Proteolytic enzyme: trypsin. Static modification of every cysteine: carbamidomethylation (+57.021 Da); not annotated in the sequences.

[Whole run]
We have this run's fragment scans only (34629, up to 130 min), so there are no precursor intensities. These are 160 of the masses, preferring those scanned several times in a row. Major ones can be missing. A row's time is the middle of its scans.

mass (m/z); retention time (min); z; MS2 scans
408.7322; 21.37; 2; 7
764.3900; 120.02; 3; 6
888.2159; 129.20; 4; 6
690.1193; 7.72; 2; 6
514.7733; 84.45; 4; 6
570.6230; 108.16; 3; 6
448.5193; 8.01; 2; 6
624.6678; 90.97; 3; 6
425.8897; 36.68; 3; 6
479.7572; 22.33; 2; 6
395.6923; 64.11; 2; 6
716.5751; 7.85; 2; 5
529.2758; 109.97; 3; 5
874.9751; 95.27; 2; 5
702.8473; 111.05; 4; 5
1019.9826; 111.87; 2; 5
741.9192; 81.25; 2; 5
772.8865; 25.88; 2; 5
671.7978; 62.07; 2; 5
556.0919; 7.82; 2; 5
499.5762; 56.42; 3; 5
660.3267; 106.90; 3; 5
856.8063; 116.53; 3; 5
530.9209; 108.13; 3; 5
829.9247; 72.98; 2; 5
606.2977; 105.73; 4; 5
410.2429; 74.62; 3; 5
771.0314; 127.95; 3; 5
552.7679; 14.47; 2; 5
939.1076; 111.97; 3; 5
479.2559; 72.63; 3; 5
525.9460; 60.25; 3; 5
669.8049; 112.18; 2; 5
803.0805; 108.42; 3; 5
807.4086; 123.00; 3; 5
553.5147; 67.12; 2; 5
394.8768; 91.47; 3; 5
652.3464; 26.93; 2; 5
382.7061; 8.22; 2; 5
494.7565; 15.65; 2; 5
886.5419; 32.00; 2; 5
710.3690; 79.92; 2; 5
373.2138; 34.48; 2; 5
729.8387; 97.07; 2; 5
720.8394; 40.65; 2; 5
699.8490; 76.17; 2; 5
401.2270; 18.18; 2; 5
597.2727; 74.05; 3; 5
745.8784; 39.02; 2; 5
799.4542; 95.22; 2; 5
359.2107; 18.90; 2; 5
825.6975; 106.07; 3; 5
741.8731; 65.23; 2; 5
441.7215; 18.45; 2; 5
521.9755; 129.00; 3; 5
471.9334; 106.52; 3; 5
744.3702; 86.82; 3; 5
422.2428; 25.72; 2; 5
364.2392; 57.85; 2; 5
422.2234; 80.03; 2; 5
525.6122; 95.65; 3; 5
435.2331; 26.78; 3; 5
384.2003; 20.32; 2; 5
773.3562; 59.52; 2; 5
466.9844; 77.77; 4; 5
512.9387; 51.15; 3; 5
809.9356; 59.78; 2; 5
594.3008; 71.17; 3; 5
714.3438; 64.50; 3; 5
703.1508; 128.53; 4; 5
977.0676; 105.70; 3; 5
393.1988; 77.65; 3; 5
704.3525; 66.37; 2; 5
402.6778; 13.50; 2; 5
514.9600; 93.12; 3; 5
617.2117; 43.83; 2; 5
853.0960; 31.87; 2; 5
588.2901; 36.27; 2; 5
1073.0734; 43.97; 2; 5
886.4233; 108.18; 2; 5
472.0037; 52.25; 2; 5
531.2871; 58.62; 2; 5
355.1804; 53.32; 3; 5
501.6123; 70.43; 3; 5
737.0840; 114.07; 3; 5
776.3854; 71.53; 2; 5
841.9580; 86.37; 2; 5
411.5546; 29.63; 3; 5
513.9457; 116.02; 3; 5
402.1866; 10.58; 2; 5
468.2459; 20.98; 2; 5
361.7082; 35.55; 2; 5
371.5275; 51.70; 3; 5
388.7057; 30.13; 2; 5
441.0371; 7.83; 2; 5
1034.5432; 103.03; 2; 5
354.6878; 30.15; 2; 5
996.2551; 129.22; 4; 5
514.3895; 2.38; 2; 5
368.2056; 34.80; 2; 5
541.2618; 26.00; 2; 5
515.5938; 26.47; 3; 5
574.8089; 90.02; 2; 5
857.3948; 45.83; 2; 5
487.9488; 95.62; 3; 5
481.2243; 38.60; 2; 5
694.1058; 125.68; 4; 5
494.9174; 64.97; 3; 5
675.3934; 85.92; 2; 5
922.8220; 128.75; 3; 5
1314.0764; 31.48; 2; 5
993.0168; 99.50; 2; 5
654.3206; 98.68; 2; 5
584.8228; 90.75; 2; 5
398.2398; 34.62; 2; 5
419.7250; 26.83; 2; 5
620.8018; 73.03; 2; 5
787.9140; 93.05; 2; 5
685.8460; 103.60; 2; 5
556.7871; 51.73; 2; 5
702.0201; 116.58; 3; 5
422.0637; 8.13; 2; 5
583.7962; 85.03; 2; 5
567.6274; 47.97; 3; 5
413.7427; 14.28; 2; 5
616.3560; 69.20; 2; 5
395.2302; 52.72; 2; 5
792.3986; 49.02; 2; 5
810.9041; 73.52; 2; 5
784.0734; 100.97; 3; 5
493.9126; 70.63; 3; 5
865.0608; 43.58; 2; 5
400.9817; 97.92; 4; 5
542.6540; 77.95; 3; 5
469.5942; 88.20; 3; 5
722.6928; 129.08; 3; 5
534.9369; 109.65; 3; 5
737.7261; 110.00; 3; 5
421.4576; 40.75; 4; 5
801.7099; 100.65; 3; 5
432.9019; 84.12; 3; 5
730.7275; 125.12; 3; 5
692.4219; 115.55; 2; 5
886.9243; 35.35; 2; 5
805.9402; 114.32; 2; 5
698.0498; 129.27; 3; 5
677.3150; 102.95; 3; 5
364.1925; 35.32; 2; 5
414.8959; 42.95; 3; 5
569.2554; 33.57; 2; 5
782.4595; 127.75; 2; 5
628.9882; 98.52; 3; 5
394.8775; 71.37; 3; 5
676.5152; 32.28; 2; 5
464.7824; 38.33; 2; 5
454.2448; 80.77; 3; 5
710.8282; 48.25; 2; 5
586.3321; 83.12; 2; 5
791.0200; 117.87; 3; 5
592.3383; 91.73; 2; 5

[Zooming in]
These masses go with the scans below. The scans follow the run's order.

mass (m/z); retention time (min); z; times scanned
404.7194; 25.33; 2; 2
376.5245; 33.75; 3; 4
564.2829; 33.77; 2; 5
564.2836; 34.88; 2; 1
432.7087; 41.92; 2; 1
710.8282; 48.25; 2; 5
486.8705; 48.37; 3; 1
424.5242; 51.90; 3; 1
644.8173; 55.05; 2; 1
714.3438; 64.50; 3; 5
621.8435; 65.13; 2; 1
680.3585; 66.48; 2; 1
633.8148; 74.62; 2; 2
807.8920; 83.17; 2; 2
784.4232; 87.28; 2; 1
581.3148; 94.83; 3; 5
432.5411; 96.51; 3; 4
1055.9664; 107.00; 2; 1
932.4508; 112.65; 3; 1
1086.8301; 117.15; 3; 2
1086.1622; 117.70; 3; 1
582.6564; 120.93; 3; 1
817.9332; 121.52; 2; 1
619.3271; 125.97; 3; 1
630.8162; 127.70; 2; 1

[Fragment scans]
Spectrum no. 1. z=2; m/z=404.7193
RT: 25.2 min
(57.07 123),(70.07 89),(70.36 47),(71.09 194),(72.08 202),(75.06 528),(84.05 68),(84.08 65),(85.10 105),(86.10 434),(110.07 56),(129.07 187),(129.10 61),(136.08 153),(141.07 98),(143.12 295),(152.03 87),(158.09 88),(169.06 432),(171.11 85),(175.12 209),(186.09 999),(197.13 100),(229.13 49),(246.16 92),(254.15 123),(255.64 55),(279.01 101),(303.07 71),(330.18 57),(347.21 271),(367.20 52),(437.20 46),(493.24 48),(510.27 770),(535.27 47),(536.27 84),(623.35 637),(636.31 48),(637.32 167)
Suggested sequence: GQIYTAR, secure, 99%
Matched peaks:
y1	175.12
y2	246.16
y3	347.21
y4	510.27
y4++	255.64
y5	623.35
b2	186.09
y2-NH3	229.13
y3-NH3	330.18
y4-NH3	493.24
y6-H2O++	367.20
b2-NH3	169.06
a2	158.09
immonium Q-NH3	84.05
immonium L/I	86.10
immonium Y	136.08

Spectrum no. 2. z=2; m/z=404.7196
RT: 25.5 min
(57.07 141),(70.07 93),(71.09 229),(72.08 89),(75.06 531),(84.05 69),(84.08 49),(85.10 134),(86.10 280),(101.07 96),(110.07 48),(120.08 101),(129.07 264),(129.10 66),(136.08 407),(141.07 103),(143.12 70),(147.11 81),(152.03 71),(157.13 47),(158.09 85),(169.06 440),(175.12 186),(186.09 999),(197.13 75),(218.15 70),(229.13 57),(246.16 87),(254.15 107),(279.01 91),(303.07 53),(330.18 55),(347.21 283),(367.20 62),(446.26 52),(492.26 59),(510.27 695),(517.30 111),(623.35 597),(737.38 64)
The same precursor as scan 1 and at about the same time. Recurring here: that scan's b2, y1, y2, y3, y4 and y5.
Suggested sequence: GQIYTAR, secure, 99%
Matched peaks:
y1	175.12
y2	246.16
y3	347.21
y4	510.27
y5	623.35
b2	186.09
y2-NH3	229.13
y3-NH3	330.18
y4-H2O	492.26
y6-H2O++	367.20
b2-NH3	169.06
a2	158.09
immonium Q-NH3	84.05
immonium L/I	86.10
immonium Q	101.07
immonium Y	136.08

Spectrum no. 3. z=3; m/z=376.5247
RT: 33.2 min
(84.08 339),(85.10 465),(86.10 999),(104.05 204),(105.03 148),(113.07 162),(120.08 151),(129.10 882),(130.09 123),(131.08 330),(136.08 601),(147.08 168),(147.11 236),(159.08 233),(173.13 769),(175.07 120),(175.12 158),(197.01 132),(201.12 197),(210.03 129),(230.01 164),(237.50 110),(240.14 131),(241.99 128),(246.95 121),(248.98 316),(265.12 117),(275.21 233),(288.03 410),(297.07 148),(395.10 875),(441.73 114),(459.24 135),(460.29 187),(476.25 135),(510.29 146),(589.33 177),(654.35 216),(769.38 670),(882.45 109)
Suggested sequence: ASSIDSYEKK, secure, 99%
Matched peaks:
y1	147.11
y2	275.21
y5	654.35
y6	769.38
y7	882.45
y7++	441.73
b2	159.08
y1-H2O	129.10
y1-NH3	130.09
a2	131.08
immonium K-NH3	84.08
immonium L/I	86.10
immonium Y	136.08

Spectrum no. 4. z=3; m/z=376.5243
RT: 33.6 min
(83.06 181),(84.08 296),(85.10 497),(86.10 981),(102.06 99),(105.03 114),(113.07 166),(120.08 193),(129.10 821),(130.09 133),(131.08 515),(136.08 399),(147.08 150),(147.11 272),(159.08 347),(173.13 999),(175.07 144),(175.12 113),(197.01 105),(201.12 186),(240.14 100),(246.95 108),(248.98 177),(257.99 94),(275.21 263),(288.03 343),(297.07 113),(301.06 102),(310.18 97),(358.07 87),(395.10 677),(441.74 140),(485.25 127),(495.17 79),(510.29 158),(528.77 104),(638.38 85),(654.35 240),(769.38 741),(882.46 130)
Same precursor as scan 3 and at about the same time. Recurring here: that scan's b2, y1, y2, y5, y6, y7 and y7++.
Suggested sequence: ASSIDSYEKK, secure, 99%
Matched peaks:
y1	147.11
y2	275.21
y5	654.35
y6	769.38
y7	882.46
y7++	441.74
y8++	485.25
y9++	528.77
b2	159.08
y1-H2O	129.10
y1-NH3	130.09
a2	131.08
int SS-CO	147.08
int SI-CO	173.13
int SS	175.07
int SI	201.12
int DSYE	495.17
immonium K-NH3	84.08
immonium L/I	86.10
immonium E	102.06
immonium Y	136.08

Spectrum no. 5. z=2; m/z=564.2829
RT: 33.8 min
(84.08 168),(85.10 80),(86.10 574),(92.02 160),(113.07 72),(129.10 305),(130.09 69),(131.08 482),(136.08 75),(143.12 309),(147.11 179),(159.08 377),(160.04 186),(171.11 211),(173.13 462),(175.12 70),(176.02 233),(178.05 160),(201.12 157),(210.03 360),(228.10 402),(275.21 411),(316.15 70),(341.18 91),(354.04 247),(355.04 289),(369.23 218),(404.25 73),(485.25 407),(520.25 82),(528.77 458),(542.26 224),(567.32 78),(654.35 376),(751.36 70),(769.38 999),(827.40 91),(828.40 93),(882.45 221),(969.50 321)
Same neutral mass as scan 4, at another charge and at about the same time. Shared peaks include that scan's b2, y1, y2, y5, y6, y7, y8++ and y9++.
Suggested sequence: ASSIDSYEKK, secure, 99%
Matched peaks:
y1	147.11
y2	275.21
y3	404.25
y4	567.32
y5	654.35
y6	769.38
y7	882.45
y8	969.50
y8++	485.25
y9++	528.77
b2	159.08
y1-H2O	129.10
y1-NH3	130.09
y6-H2O	751.36
y9-NH3++	520.25
b3-H2O	228.10
b4-H2O	341.18
a2	131.08
int SI-CO	173.13
int SI	201.12
int SID	316.15
immonium K-NH3	84.08
immonium L/I	86.10
immonium Y	136.08

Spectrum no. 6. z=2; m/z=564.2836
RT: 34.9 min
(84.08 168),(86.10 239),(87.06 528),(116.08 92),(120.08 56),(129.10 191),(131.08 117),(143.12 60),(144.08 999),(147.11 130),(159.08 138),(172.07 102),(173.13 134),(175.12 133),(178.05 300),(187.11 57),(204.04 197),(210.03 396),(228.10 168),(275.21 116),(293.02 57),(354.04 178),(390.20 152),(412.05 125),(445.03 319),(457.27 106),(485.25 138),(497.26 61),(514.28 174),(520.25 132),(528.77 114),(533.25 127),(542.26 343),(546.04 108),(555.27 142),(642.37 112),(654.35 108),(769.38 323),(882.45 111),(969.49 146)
The same neutral mass as scan 3, at another charge, but 2 min later. Recurring here: scan 3's b2, y1, y2, y5, y6 and y7.
Suggested sequence: ASSIDSYEKK, secure, 99%
Matched peaks:
y1	147.11
y2	275.21
y5	654.35
y6	769.38
y7	882.45
y8	969.49
y8++	485.25
y9++	528.77
b2	159.08
y1-H2O	129.10
y9-NH3++	520.25
b3-H2O	228.10
a2	131.08
immonium K-NH3	84.08
immonium L/I	86.10

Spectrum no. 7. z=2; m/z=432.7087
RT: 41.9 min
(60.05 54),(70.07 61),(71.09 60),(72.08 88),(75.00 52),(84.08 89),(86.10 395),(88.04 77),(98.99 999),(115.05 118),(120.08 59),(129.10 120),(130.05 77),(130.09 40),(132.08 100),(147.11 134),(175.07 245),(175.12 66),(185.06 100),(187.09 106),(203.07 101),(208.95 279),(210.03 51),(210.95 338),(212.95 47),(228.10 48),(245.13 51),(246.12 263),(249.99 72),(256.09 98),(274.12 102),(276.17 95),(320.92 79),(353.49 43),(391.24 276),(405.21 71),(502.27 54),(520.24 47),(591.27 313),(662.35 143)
Suggested sequence: no peptide assigned

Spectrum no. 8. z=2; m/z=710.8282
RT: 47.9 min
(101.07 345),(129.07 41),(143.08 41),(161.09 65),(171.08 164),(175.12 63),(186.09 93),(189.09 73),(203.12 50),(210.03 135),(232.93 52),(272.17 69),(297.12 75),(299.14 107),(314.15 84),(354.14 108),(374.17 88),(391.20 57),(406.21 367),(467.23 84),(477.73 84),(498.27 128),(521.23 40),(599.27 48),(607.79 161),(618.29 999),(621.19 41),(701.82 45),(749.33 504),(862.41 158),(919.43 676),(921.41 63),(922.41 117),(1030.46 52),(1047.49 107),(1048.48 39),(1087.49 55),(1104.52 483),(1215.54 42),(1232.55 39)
Suggested sequence: STQGQGLMPDGSSR, secure, 99%
Matched peaks:
y1	175.12
y4	406.21
y5	521.23
y6	618.29
y7	749.33
y8	862.41
y9	919.43
y10	1047.49
y11	1104.52
b2	189.09
b4	374.17
y10-NH3	1030.46
y11-NH3	1087.49
y12-H2O++	607.79
b2-H2O	171.08
b3-H2O	299.14
a2	161.09
parent-H2O++	701.82
int QG	186.09
int QGQ	314.15
immonium Q	101.07

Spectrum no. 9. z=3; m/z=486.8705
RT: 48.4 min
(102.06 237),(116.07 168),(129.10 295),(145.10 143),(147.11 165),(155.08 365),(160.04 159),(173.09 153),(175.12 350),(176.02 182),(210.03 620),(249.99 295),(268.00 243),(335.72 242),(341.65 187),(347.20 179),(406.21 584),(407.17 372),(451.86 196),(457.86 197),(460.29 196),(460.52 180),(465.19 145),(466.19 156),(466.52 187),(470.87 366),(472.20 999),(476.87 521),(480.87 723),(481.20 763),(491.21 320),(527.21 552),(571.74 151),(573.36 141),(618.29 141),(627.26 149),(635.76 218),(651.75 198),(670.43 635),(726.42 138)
Suggested sequence: STQGQGLMPDGSSR plus a calcium ion in place of two protons (+37.947 Da), site not determined, uncertain, 40%
Matched peaks:
y1	175.12
y4	406.21
y11++	571.74
y12++	635.76
y13+++	457.86
y12-NH3++	627.26
parent-H2O+++	480.87
parent-NH3+++	481.20

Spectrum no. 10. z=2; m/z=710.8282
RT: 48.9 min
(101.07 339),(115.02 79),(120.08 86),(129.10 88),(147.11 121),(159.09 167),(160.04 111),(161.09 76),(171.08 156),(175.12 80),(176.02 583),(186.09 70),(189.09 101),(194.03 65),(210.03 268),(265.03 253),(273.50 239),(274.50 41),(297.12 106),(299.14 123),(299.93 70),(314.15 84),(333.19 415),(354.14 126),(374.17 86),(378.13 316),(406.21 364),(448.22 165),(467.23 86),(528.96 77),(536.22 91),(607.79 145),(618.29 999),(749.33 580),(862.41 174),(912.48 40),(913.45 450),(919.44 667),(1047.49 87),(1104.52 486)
The same precursor as scan 8. The peaks in common include scan 8's y1, y4, y6, y7, y8, y9, y10 and y11.
Suggested sequence: STQGQGLMPDGSSR, secure, 99%
Matched peaks:
y1	175.12
y4	406.21
y6	618.29
y7	749.33
y8	862.41
y9	919.44
y10	1047.49
y11	1104.52
b2	189.09
b4	374.17
y12-H2O++	607.79
b2-H2O	171.08
b3-H2O	299.14
a2	161.09
int QG	186.09
int QGQ	314.15
immonium Q	101.07

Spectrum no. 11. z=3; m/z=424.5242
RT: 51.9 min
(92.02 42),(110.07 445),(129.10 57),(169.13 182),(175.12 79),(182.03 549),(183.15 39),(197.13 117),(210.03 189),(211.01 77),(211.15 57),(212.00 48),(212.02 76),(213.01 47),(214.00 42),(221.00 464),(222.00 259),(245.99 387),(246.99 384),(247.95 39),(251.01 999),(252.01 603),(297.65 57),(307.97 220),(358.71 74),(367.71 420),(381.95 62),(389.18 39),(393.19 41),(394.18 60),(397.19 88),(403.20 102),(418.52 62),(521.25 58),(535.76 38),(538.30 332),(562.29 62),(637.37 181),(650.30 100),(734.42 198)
Suggested sequence: HTM[Oxidation]VHEQMSR, probable, 90%
Matched peaks:
y1	175.12
y3	393.19
y4	521.25
y5	650.30
y6++	394.18
parent-CH4SO+++	403.20
parent-H2O+++	418.52
immonium H	110.07

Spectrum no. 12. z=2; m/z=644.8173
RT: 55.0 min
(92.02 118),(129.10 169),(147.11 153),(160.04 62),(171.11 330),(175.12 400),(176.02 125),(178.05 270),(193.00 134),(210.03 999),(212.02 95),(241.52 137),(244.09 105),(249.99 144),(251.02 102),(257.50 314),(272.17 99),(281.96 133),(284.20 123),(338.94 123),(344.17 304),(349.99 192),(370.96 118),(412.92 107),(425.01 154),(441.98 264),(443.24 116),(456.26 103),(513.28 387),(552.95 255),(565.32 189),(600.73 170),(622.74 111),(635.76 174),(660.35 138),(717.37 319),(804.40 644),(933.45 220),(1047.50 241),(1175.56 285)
Suggested sequence: IGANESGFGPSPR, secure, 99%
Matched peaks:
y1	175.12
y2	272.17
y4	456.26
y5	513.28
y6	660.35
y7	717.37
y8	804.40
y9	933.45
y10	1047.50
y12	1175.56
b2	171.11

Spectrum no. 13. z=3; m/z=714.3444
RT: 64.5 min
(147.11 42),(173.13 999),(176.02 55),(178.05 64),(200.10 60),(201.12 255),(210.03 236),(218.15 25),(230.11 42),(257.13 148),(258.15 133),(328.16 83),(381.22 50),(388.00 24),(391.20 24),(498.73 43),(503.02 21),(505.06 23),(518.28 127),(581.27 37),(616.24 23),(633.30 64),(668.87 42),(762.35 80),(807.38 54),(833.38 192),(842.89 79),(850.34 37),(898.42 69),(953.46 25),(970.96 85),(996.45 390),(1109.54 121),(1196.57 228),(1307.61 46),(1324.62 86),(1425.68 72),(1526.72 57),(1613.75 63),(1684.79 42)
Suggested sequence: TVGAQASTTQSIYAEDHYAK, secure, 99%
Matched peaks:
y1	147.11
y2	218.15
y3	381.22
y4	518.28
y5	633.30
y6	762.35
y7	833.38
y8	996.45
y8++	498.73
y9	1109.54
y10	1196.57
y11	1324.62
y12	1425.68
y13	1526.72
y14	1613.75
y14++	807.38
y15	1684.79
y15++	842.89
y18++	970.96
b2	201.12
b3	258.15
y11-NH3	1307.61
y16-NH3++	898.42
a2	173.13
int AQ	200.10
int TQ	230.11
int GAQ	257.13
int GAQA	328.16

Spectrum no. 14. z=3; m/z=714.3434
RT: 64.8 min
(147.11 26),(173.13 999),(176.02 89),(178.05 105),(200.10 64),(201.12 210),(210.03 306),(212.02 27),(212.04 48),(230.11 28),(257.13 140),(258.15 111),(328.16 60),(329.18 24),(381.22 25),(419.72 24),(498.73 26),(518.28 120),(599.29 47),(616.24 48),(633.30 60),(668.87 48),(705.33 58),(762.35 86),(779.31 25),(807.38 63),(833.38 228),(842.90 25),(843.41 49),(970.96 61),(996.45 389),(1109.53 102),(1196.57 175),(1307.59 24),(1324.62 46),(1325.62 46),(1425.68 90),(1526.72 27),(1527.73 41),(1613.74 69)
The same precursor as scan 13 and at about the same time. Shared peaks include that scan's y10, y11, y12, y13, y14, y14++, y15++ and y18++.
Suggested sequence: TVGAQASTTQSIYAEDHYAK, secure, 99%
Matched peaks:
y1	147.11
y3	381.22
y4	518.28
y5	633.30
y6	762.35
y7	833.38
y8	996.45
y8++	498.73
y9	1109.53
y10	1196.57
y11	1324.62
y12	1425.68
y13	1526.72
y14	1613.74
y14++	807.38
y15++	842.90
y18++	970.96
b2	201.12
b3	258.15
b4	329.18
y11-NH3	1307.59
a2	173.13
int AQ	200.10
int TQ	230.11
int GAQ	257.13
int GAQA	328.16
y15++ isotope	843.41
y11 isotope	1325.62
y13 isotope	1527.73

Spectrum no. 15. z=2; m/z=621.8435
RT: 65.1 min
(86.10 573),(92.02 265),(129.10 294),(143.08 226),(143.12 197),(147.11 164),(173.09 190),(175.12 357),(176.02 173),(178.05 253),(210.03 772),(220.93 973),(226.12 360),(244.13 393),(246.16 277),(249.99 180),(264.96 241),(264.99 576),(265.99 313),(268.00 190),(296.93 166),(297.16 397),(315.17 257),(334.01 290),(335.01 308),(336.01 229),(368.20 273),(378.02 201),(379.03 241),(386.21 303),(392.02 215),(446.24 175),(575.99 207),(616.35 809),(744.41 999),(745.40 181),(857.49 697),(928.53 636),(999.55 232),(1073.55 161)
Suggested sequence: AATAAIQGLAEAR, secure, 99%
Matched peaks:
y1	175.12
y2	246.16
y4	446.24
y6	616.35
y7	744.41
y8	857.49
y9	928.53
b2	143.08
b3	244.13
b4	315.17
b5	386.21
b3-H2O	226.12
b4-H2O	297.16
b5-H2O	368.20
int AT	173.09
immonium L/I	86.10

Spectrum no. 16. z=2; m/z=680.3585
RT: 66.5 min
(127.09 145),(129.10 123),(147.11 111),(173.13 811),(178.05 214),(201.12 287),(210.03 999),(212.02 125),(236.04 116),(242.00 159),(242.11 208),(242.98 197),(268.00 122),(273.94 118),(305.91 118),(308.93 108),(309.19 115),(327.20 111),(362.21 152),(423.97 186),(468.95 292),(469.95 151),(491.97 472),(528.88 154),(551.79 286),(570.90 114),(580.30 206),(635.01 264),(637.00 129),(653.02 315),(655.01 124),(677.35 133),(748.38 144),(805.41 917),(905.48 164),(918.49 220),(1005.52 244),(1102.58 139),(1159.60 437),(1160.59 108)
Suggested sequence: TVGPSLGADSISAGK, secure, 99%
Matched peaks:
y1	147.11
y4	362.21
y7	677.35
y8	748.38
y9	805.41
y10	918.49
y11	1005.52
y12	1102.58
y12++	551.79
y13	1159.60
y13++	580.30
b2	201.12
y1-H2O	129.10
a2	173.13
int GPS	242.11

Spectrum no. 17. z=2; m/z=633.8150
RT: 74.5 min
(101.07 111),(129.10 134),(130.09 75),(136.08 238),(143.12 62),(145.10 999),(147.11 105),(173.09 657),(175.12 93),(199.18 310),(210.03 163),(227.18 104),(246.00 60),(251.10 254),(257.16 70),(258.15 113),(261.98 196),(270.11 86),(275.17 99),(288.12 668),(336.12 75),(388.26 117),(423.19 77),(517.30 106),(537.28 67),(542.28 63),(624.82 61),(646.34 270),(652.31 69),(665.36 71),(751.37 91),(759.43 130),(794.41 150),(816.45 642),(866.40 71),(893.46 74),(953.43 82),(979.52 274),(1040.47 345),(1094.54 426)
Suggested sequence: TADYGIEELQK, secure, 99%
Matched peaks:
y1	147.11
y2	275.17
y3	388.26
y4	517.30
y5	646.34
y6	759.43
y7	816.45
y8	979.52
y9	1094.54
b2	173.09
b3	288.12
y1-H2O	129.10
y1-NH3	130.09
y2-H2O	257.16
y2-NH3	258.15
b3-H2O	270.11
a2	145.10
int DYG	336.12
immonium Q	101.07
immonium Y	136.08

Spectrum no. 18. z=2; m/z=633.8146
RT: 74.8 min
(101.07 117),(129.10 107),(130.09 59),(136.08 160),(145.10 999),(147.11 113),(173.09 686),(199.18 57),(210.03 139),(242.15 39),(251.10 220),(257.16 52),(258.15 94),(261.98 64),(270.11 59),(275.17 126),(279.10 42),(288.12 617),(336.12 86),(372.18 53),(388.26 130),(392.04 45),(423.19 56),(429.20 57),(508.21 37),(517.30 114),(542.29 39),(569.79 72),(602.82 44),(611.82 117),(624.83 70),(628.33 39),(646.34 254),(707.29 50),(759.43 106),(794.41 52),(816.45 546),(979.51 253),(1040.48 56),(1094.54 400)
Same precursor as scan 17 and at about the same time. Shared peaks include that scan's y2, y3, y4, y5, y6, y7, y8 and y9.
Suggested sequence: TADYGIEELQK, secure, 99%
Matched peaks:
y1	147.11
y2	275.17
y3	388.26
y4	517.30
y5	646.34
y6	759.43
y7	816.45
y8	979.51
y9	1094.54
b2	173.09
b3	288.12
b5	508.21
y1-H2O	129.10
y1-NH3	130.09
y2-H2O	257.16
y2-NH3	258.15
y5-H2O	628.33
b3-H2O	270.11
a2	145.10
int LQ	242.15
int DY-CO	251.10
int DY	279.10
int DYG	336.12
int IEE	372.18
int GIEE	429.20
immonium Q	101.07
immonium Y	136.08

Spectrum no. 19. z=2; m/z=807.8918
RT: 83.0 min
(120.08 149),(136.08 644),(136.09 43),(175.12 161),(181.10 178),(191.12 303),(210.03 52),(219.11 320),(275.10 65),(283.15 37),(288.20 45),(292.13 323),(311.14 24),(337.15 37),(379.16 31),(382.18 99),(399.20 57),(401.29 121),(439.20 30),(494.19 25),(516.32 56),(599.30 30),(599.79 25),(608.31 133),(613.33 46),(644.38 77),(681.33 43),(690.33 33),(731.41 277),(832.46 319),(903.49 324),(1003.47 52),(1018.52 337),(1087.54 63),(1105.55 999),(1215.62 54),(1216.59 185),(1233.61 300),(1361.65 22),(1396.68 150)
Suggested sequence: AFYQSDATSQDLIR, secure, 99%
Matched peaks:
y1	175.12
y2	288.20
y3	401.29
y4	516.32
y5	644.38
y6	731.41
y7	832.46
y8	903.49
y9	1018.52
y10	1105.55
y11	1233.61
y12	1396.68
b2	219.11
b3	382.18
y10-H2O	1087.54
y11-NH3	1216.59
y11-H2O++	608.31
y12-NH3++	690.33
a2	191.12
int FY-CO	283.15
int YQ	292.13
int FY	311.14
int YQS	379.16
int FYQ	439.20
int YQSD	494.19
immonium F	120.08
immonium Y	136.08

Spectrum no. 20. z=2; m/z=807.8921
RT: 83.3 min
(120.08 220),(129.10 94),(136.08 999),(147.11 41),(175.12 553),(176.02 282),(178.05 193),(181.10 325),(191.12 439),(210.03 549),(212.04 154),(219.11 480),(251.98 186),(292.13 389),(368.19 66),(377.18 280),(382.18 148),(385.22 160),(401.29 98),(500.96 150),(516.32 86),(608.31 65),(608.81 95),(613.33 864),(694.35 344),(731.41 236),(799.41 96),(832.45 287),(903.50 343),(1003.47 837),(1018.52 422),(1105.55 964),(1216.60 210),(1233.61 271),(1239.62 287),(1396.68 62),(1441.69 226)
The same precursor as scan 19 and at about the same time. The peaks in common include scan 19's y4, y6, y7, y8, y9, y10, y11 and y12.
Suggested sequence: AFYQSDATSQDLIR, secure, 99%
Matched peaks:
y1	175.12
y3	401.29
y4	516.32
y6	731.41
y7	832.45
y8	903.50
y9	1018.52
y10	1105.55
y11	1233.61
y12	1396.68
b2	219.11
b3	382.18
y11-NH3	1216.60
y11-H2O++	608.31
y11-NH3++	608.81
a2	191.12
int YQ	292.13
immonium F	120.08
immonium Y	136.08

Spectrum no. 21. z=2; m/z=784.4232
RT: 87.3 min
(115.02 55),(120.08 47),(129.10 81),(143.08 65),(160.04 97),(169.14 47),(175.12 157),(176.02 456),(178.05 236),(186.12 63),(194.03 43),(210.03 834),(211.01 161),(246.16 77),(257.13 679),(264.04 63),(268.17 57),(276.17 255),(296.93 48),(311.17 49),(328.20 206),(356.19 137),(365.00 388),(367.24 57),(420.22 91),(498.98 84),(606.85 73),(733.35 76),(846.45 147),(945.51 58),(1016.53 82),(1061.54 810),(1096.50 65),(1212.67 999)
Suggested sequence: AANVPVAVIGEVGDTR, secure, 98%
Matched peaks:
y1	175.12
y2	276.17
y7	733.35
y8	846.45
y9	945.51
y10	1016.53
y12	1212.67
y12++	606.85
b2	143.08
b3	257.13
b4	356.19
a4	328.20
int PVA	268.17
int NVP	311.17
int VPVA	367.24

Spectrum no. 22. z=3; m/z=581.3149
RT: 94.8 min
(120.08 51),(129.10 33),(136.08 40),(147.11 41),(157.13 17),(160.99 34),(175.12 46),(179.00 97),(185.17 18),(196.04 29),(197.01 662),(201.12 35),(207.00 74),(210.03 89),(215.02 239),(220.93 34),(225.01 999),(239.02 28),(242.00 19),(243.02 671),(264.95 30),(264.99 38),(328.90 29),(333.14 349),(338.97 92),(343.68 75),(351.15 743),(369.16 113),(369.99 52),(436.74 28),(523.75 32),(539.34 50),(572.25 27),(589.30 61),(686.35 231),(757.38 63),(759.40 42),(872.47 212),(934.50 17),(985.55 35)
Suggested sequence: TRPAIFADIAPPSTER, probable, 90%
Matched peaks:
y1	175.12
y5	589.30
y6	686.35
y6++	343.68
y7	757.38
b5	539.34
b8	872.47
b8++	436.74
b9	985.55
immonium F	120.08

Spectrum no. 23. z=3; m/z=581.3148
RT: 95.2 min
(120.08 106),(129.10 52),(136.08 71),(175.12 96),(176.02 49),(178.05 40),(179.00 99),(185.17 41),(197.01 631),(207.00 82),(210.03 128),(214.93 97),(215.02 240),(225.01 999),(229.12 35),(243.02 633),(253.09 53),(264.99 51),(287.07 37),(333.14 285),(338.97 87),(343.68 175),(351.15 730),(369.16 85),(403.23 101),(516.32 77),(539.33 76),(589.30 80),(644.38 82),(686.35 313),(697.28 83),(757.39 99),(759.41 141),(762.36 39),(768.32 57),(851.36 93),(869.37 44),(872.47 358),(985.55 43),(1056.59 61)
Same precursor as scan 22 and at about the same time. The peaks in common include that scan's b5, b8, b9, y1, y5, y6, y6++ and y7.
Suggested sequence: TRPAIFADIAPPSTER, probable, 90%
Matched peaks:
y1	175.12
y5	589.30
y6	686.35
y6++	343.68
y7	757.39
b5	539.33
b8	872.47
b9	985.55
b10	1056.59
immonium F	120.08

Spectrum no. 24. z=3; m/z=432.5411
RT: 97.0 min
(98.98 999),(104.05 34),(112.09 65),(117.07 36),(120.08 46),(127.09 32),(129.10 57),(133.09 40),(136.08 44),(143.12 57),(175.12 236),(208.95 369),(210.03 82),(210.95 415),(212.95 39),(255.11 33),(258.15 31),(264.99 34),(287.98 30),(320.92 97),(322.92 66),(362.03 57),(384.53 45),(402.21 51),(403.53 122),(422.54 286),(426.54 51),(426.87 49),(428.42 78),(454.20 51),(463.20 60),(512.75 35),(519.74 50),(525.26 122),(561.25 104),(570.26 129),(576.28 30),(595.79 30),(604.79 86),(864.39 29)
Suggested sequence: no peptide assigned

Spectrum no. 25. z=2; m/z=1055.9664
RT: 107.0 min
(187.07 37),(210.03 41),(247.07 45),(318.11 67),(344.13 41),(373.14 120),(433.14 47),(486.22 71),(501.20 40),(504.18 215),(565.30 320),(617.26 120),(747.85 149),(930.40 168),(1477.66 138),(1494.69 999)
Suggested sequence: ADMDALPMDEETNLPYASK, probable, 90%
Matched peaks:
y5	565.30
y13	1494.69
y13++	747.85
b2	187.07
b3	318.11
b4	433.14
b5	504.18
b6	617.26
y13-NH3	1477.66
int DM	247.07
int PMD	344.13

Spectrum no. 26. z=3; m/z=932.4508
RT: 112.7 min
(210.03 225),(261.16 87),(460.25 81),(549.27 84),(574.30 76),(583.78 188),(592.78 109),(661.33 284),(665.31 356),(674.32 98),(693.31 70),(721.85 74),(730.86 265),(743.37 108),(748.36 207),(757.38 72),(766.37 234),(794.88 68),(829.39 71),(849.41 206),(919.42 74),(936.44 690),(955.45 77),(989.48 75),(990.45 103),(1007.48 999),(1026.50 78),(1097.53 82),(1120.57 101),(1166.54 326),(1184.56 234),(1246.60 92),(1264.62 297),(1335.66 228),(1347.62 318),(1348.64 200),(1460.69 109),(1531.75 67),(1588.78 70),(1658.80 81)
Suggested sequence: DDVGTRVPDAASYLAGSIASTSSNAQNK, secure, 99%
Matched peaks:
y2	261.16
y4	460.25
y5	574.30
y6	661.33
y7	748.36
y8	849.41
y9	936.44
y10	1007.48
y11	1120.57
y13	1264.62
y14	1335.66
b7	743.37
b9	955.45
b10	1026.50
b11	1097.53
b11++	549.27
b12	1184.56
b12++	592.78
b13	1347.62
b13++	674.32
b14++	730.86
b15	1531.75
b15++	766.37
b16	1588.78
b16++	794.88
y9-NH3	919.42
y10-H2O	989.48
y10-NH3	990.45
y13-H2O	1246.60
b12-H2O	1166.54
b12-H2O++	583.78
b13-H2O++	665.31
b14-H2O++	721.85
b17-H2O++	829.39

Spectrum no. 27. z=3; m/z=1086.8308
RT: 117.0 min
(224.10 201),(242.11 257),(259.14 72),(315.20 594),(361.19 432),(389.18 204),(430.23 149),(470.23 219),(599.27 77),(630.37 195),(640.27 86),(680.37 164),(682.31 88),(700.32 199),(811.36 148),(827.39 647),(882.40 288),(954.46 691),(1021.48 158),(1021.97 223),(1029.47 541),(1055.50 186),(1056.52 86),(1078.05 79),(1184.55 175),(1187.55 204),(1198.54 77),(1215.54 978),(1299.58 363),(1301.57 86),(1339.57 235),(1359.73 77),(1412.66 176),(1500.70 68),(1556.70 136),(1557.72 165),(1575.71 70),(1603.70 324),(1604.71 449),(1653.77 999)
Suggested sequence: GQMQTHQAFWPSGFPGSLDETPYTYDPAK selected as M+2, secure, 99%
Matched peaks:
y3	315.20
y4	430.23
y8	954.46
y10	1184.55
y11	1299.58
y12	1412.66
y15	1653.77
y15++	827.39
y19++	1021.48
b7	811.36
b8	882.40
b9	1029.47
b10	1215.54
b12++	700.32
b10-H2O++	599.27
a10	1187.55
int PSG-H2O	224.10
int PSG	242.11
int PSGF	389.18
int PGSLD	470.23
y19++ isotope	1021.97

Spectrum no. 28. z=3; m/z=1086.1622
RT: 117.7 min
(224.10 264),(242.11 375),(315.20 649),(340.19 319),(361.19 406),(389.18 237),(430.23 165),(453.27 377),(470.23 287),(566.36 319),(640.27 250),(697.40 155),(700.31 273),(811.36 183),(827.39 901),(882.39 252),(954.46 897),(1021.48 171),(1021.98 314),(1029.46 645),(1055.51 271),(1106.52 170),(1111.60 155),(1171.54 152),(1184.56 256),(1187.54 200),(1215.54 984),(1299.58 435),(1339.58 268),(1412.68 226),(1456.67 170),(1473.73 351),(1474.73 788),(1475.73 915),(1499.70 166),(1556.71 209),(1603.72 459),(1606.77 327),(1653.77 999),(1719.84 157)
Suggested sequence: GQMQTHQAFWPSGFPGSLDETPYTYDPAK, secure, 99%
Matched peaks:
y3	315.20
y4	430.23
y8	954.46
y9	1055.51
y10	1184.56
y11	1299.58
y13	1499.70
y14	1556.71
y15	1653.77
y15++	827.39
y19++	1021.48
b7	811.36
b8	882.39
b9	1029.46
b10	1215.54
b12++	700.31
b14	1603.72
a10	1187.54
int PSG-H2O	224.10
int PSG	242.11
int PSGF	389.18
int PGSLD	470.23
int PYTYD	640.27
y19++ isotope	1021.98

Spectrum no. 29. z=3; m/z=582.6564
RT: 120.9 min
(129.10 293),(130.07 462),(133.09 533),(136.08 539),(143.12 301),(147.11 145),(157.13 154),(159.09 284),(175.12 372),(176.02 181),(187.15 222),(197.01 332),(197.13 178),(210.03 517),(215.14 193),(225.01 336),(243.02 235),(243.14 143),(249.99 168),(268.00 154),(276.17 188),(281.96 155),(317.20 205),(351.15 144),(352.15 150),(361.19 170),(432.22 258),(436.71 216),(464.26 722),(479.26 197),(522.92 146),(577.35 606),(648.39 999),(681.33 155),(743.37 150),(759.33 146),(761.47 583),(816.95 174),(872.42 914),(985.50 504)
Suggested sequence: LTDREQEILAIFAAR, secure, 99%
Matched peaks:
y1	175.12
y3	317.20
y4	464.26
y5	577.35
y6	648.39
y7	761.47
y14++	816.95
b2	215.14
b6	743.37
b7	872.42
b7++	436.71
b8	985.50
b2-H2O	197.13
a2	187.15
int EI	243.14

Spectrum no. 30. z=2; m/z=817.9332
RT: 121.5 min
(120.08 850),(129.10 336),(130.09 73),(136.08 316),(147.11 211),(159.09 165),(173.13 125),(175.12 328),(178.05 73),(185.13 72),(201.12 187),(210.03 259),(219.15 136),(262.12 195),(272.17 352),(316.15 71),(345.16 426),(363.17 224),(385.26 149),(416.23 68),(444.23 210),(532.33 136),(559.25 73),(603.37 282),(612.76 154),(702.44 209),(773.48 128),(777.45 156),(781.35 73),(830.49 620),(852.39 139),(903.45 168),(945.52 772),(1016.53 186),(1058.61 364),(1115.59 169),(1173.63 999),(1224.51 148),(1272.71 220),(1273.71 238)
Suggested sequence: GGFTVDLDGAVAFLPR, secure, 99%
Matched peaks:
y1	175.12
y2	272.17
y3	385.26
y4	532.33
y5	603.37
y6	702.44
y7	773.48
y8	830.49
y9	945.52
y10	1058.61
y11	1173.63
y12	1272.71
b3	262.12
b4	363.17
b4-H2O	345.16
b5-H2O	444.23
b6-H2O	559.25
int TV-CO	173.13
int TV	201.12
int TVD	316.15
immonium F	120.08
y12 isotope	1273.71

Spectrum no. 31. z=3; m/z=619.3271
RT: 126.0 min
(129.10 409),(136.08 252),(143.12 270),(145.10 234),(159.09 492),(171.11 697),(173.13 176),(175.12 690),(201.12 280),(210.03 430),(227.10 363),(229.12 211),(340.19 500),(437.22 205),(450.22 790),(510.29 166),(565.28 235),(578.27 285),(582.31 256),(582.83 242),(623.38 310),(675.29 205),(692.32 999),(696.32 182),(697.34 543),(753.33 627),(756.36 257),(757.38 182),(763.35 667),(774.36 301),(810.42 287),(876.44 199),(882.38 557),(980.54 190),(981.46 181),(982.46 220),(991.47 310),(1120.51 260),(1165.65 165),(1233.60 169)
Suggested sequence: VALPELLEDLANQGMSR, secure, 99%
Matched peaks:
y1	175.12
y4	450.22
y5	578.27
y6	692.32
y7	763.35
y8	876.44
y9	991.47
y10	1120.51
y11	1233.60
b2	171.11
b5	510.29
b6	623.38
b9	980.54
y6-NH3	675.29
a2	143.12
int DL-CO	201.12
int PE	227.10
int DL	229.12
int LPE	340.19
int PELLE	582.31
int PELLED	697.34
Probably co-isolated: TAETELEVVEGMQFDR, charge 3, m/z 618.62; its peaks: y3 437.22, y4 565.28, y5 696.32, y6 753.33, b7 774.36, y7 882.38

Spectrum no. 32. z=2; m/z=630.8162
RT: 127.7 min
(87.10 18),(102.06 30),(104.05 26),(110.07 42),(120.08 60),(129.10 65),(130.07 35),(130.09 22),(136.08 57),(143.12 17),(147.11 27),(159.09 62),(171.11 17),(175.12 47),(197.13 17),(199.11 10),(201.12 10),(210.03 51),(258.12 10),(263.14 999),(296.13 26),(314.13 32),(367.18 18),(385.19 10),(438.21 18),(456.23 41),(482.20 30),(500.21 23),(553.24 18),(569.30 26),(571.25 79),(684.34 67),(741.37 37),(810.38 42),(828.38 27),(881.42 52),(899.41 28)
Suggested sequence: DPTWALGSAVPF, secure, 99%
Matched peaks:
y2	263.14
b3	314.13
b4	500.21
b5	571.25
b6	684.34
b7	741.37
b8	828.38
b9	899.41
b3-H2O	296.13
b4-H2O	482.20
b5-H2O	553.24
b8-H2O	810.38
b9-H2O	881.42
int LG-CO	143.12
int LG	171.11
int VP	197.13
int PT	199.11
int WA	258.12
int PTW-H2O	367.18
int PTW	385.19
int PTWA	456.23
immonium F	120.08
immonium W	159.09

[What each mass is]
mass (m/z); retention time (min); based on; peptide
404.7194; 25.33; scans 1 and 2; GQIYTAR
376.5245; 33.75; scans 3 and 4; ASSIDSYEKK
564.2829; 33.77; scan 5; ASSIDSYEKK
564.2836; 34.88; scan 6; ASSIDSYEKK
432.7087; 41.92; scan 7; not assigned
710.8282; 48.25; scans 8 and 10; STQGQGLMPDGSSR
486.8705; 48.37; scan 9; STQGQGLMPDGSSR with a calcium ion in place of two protons (+37.947 Da); the site is not settled (only a guess)
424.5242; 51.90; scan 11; HTM[Oxidation]VHEQMSR
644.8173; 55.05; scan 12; IGANESGFGPSPR
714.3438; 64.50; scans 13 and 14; TVGAQASTTQSIYAEDHYAK
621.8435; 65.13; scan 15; AATAAIQGLAEAR
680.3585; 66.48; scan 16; TVGPSLGADSISAGK
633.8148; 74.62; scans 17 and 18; TADYGIEELQK
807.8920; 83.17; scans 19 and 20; AFYQSDATSQDLIR
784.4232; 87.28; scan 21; AANVPVAVIGEVGDTR
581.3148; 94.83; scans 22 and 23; TRPAIFADIAPPSTER
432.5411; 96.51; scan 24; not assigned
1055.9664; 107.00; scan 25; ADMDALPMDEETNLPYASK
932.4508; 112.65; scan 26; DDVGTRVPDAASYLAGSIASTSSNAQNK
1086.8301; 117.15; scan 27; GQMQTHQAFWPSGFPGSLDETPYTYDPAK selected as M+2
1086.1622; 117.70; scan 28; GQMQTHQAFWPSGFPGSLDETPYTYDPAK
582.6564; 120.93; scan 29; LTDREQEILAIFAAR
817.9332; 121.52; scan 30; GGFTVDLDGAVAFLPR
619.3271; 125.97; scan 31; VALPELLEDLANQGMSR
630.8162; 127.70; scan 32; DPTWALGSAVPF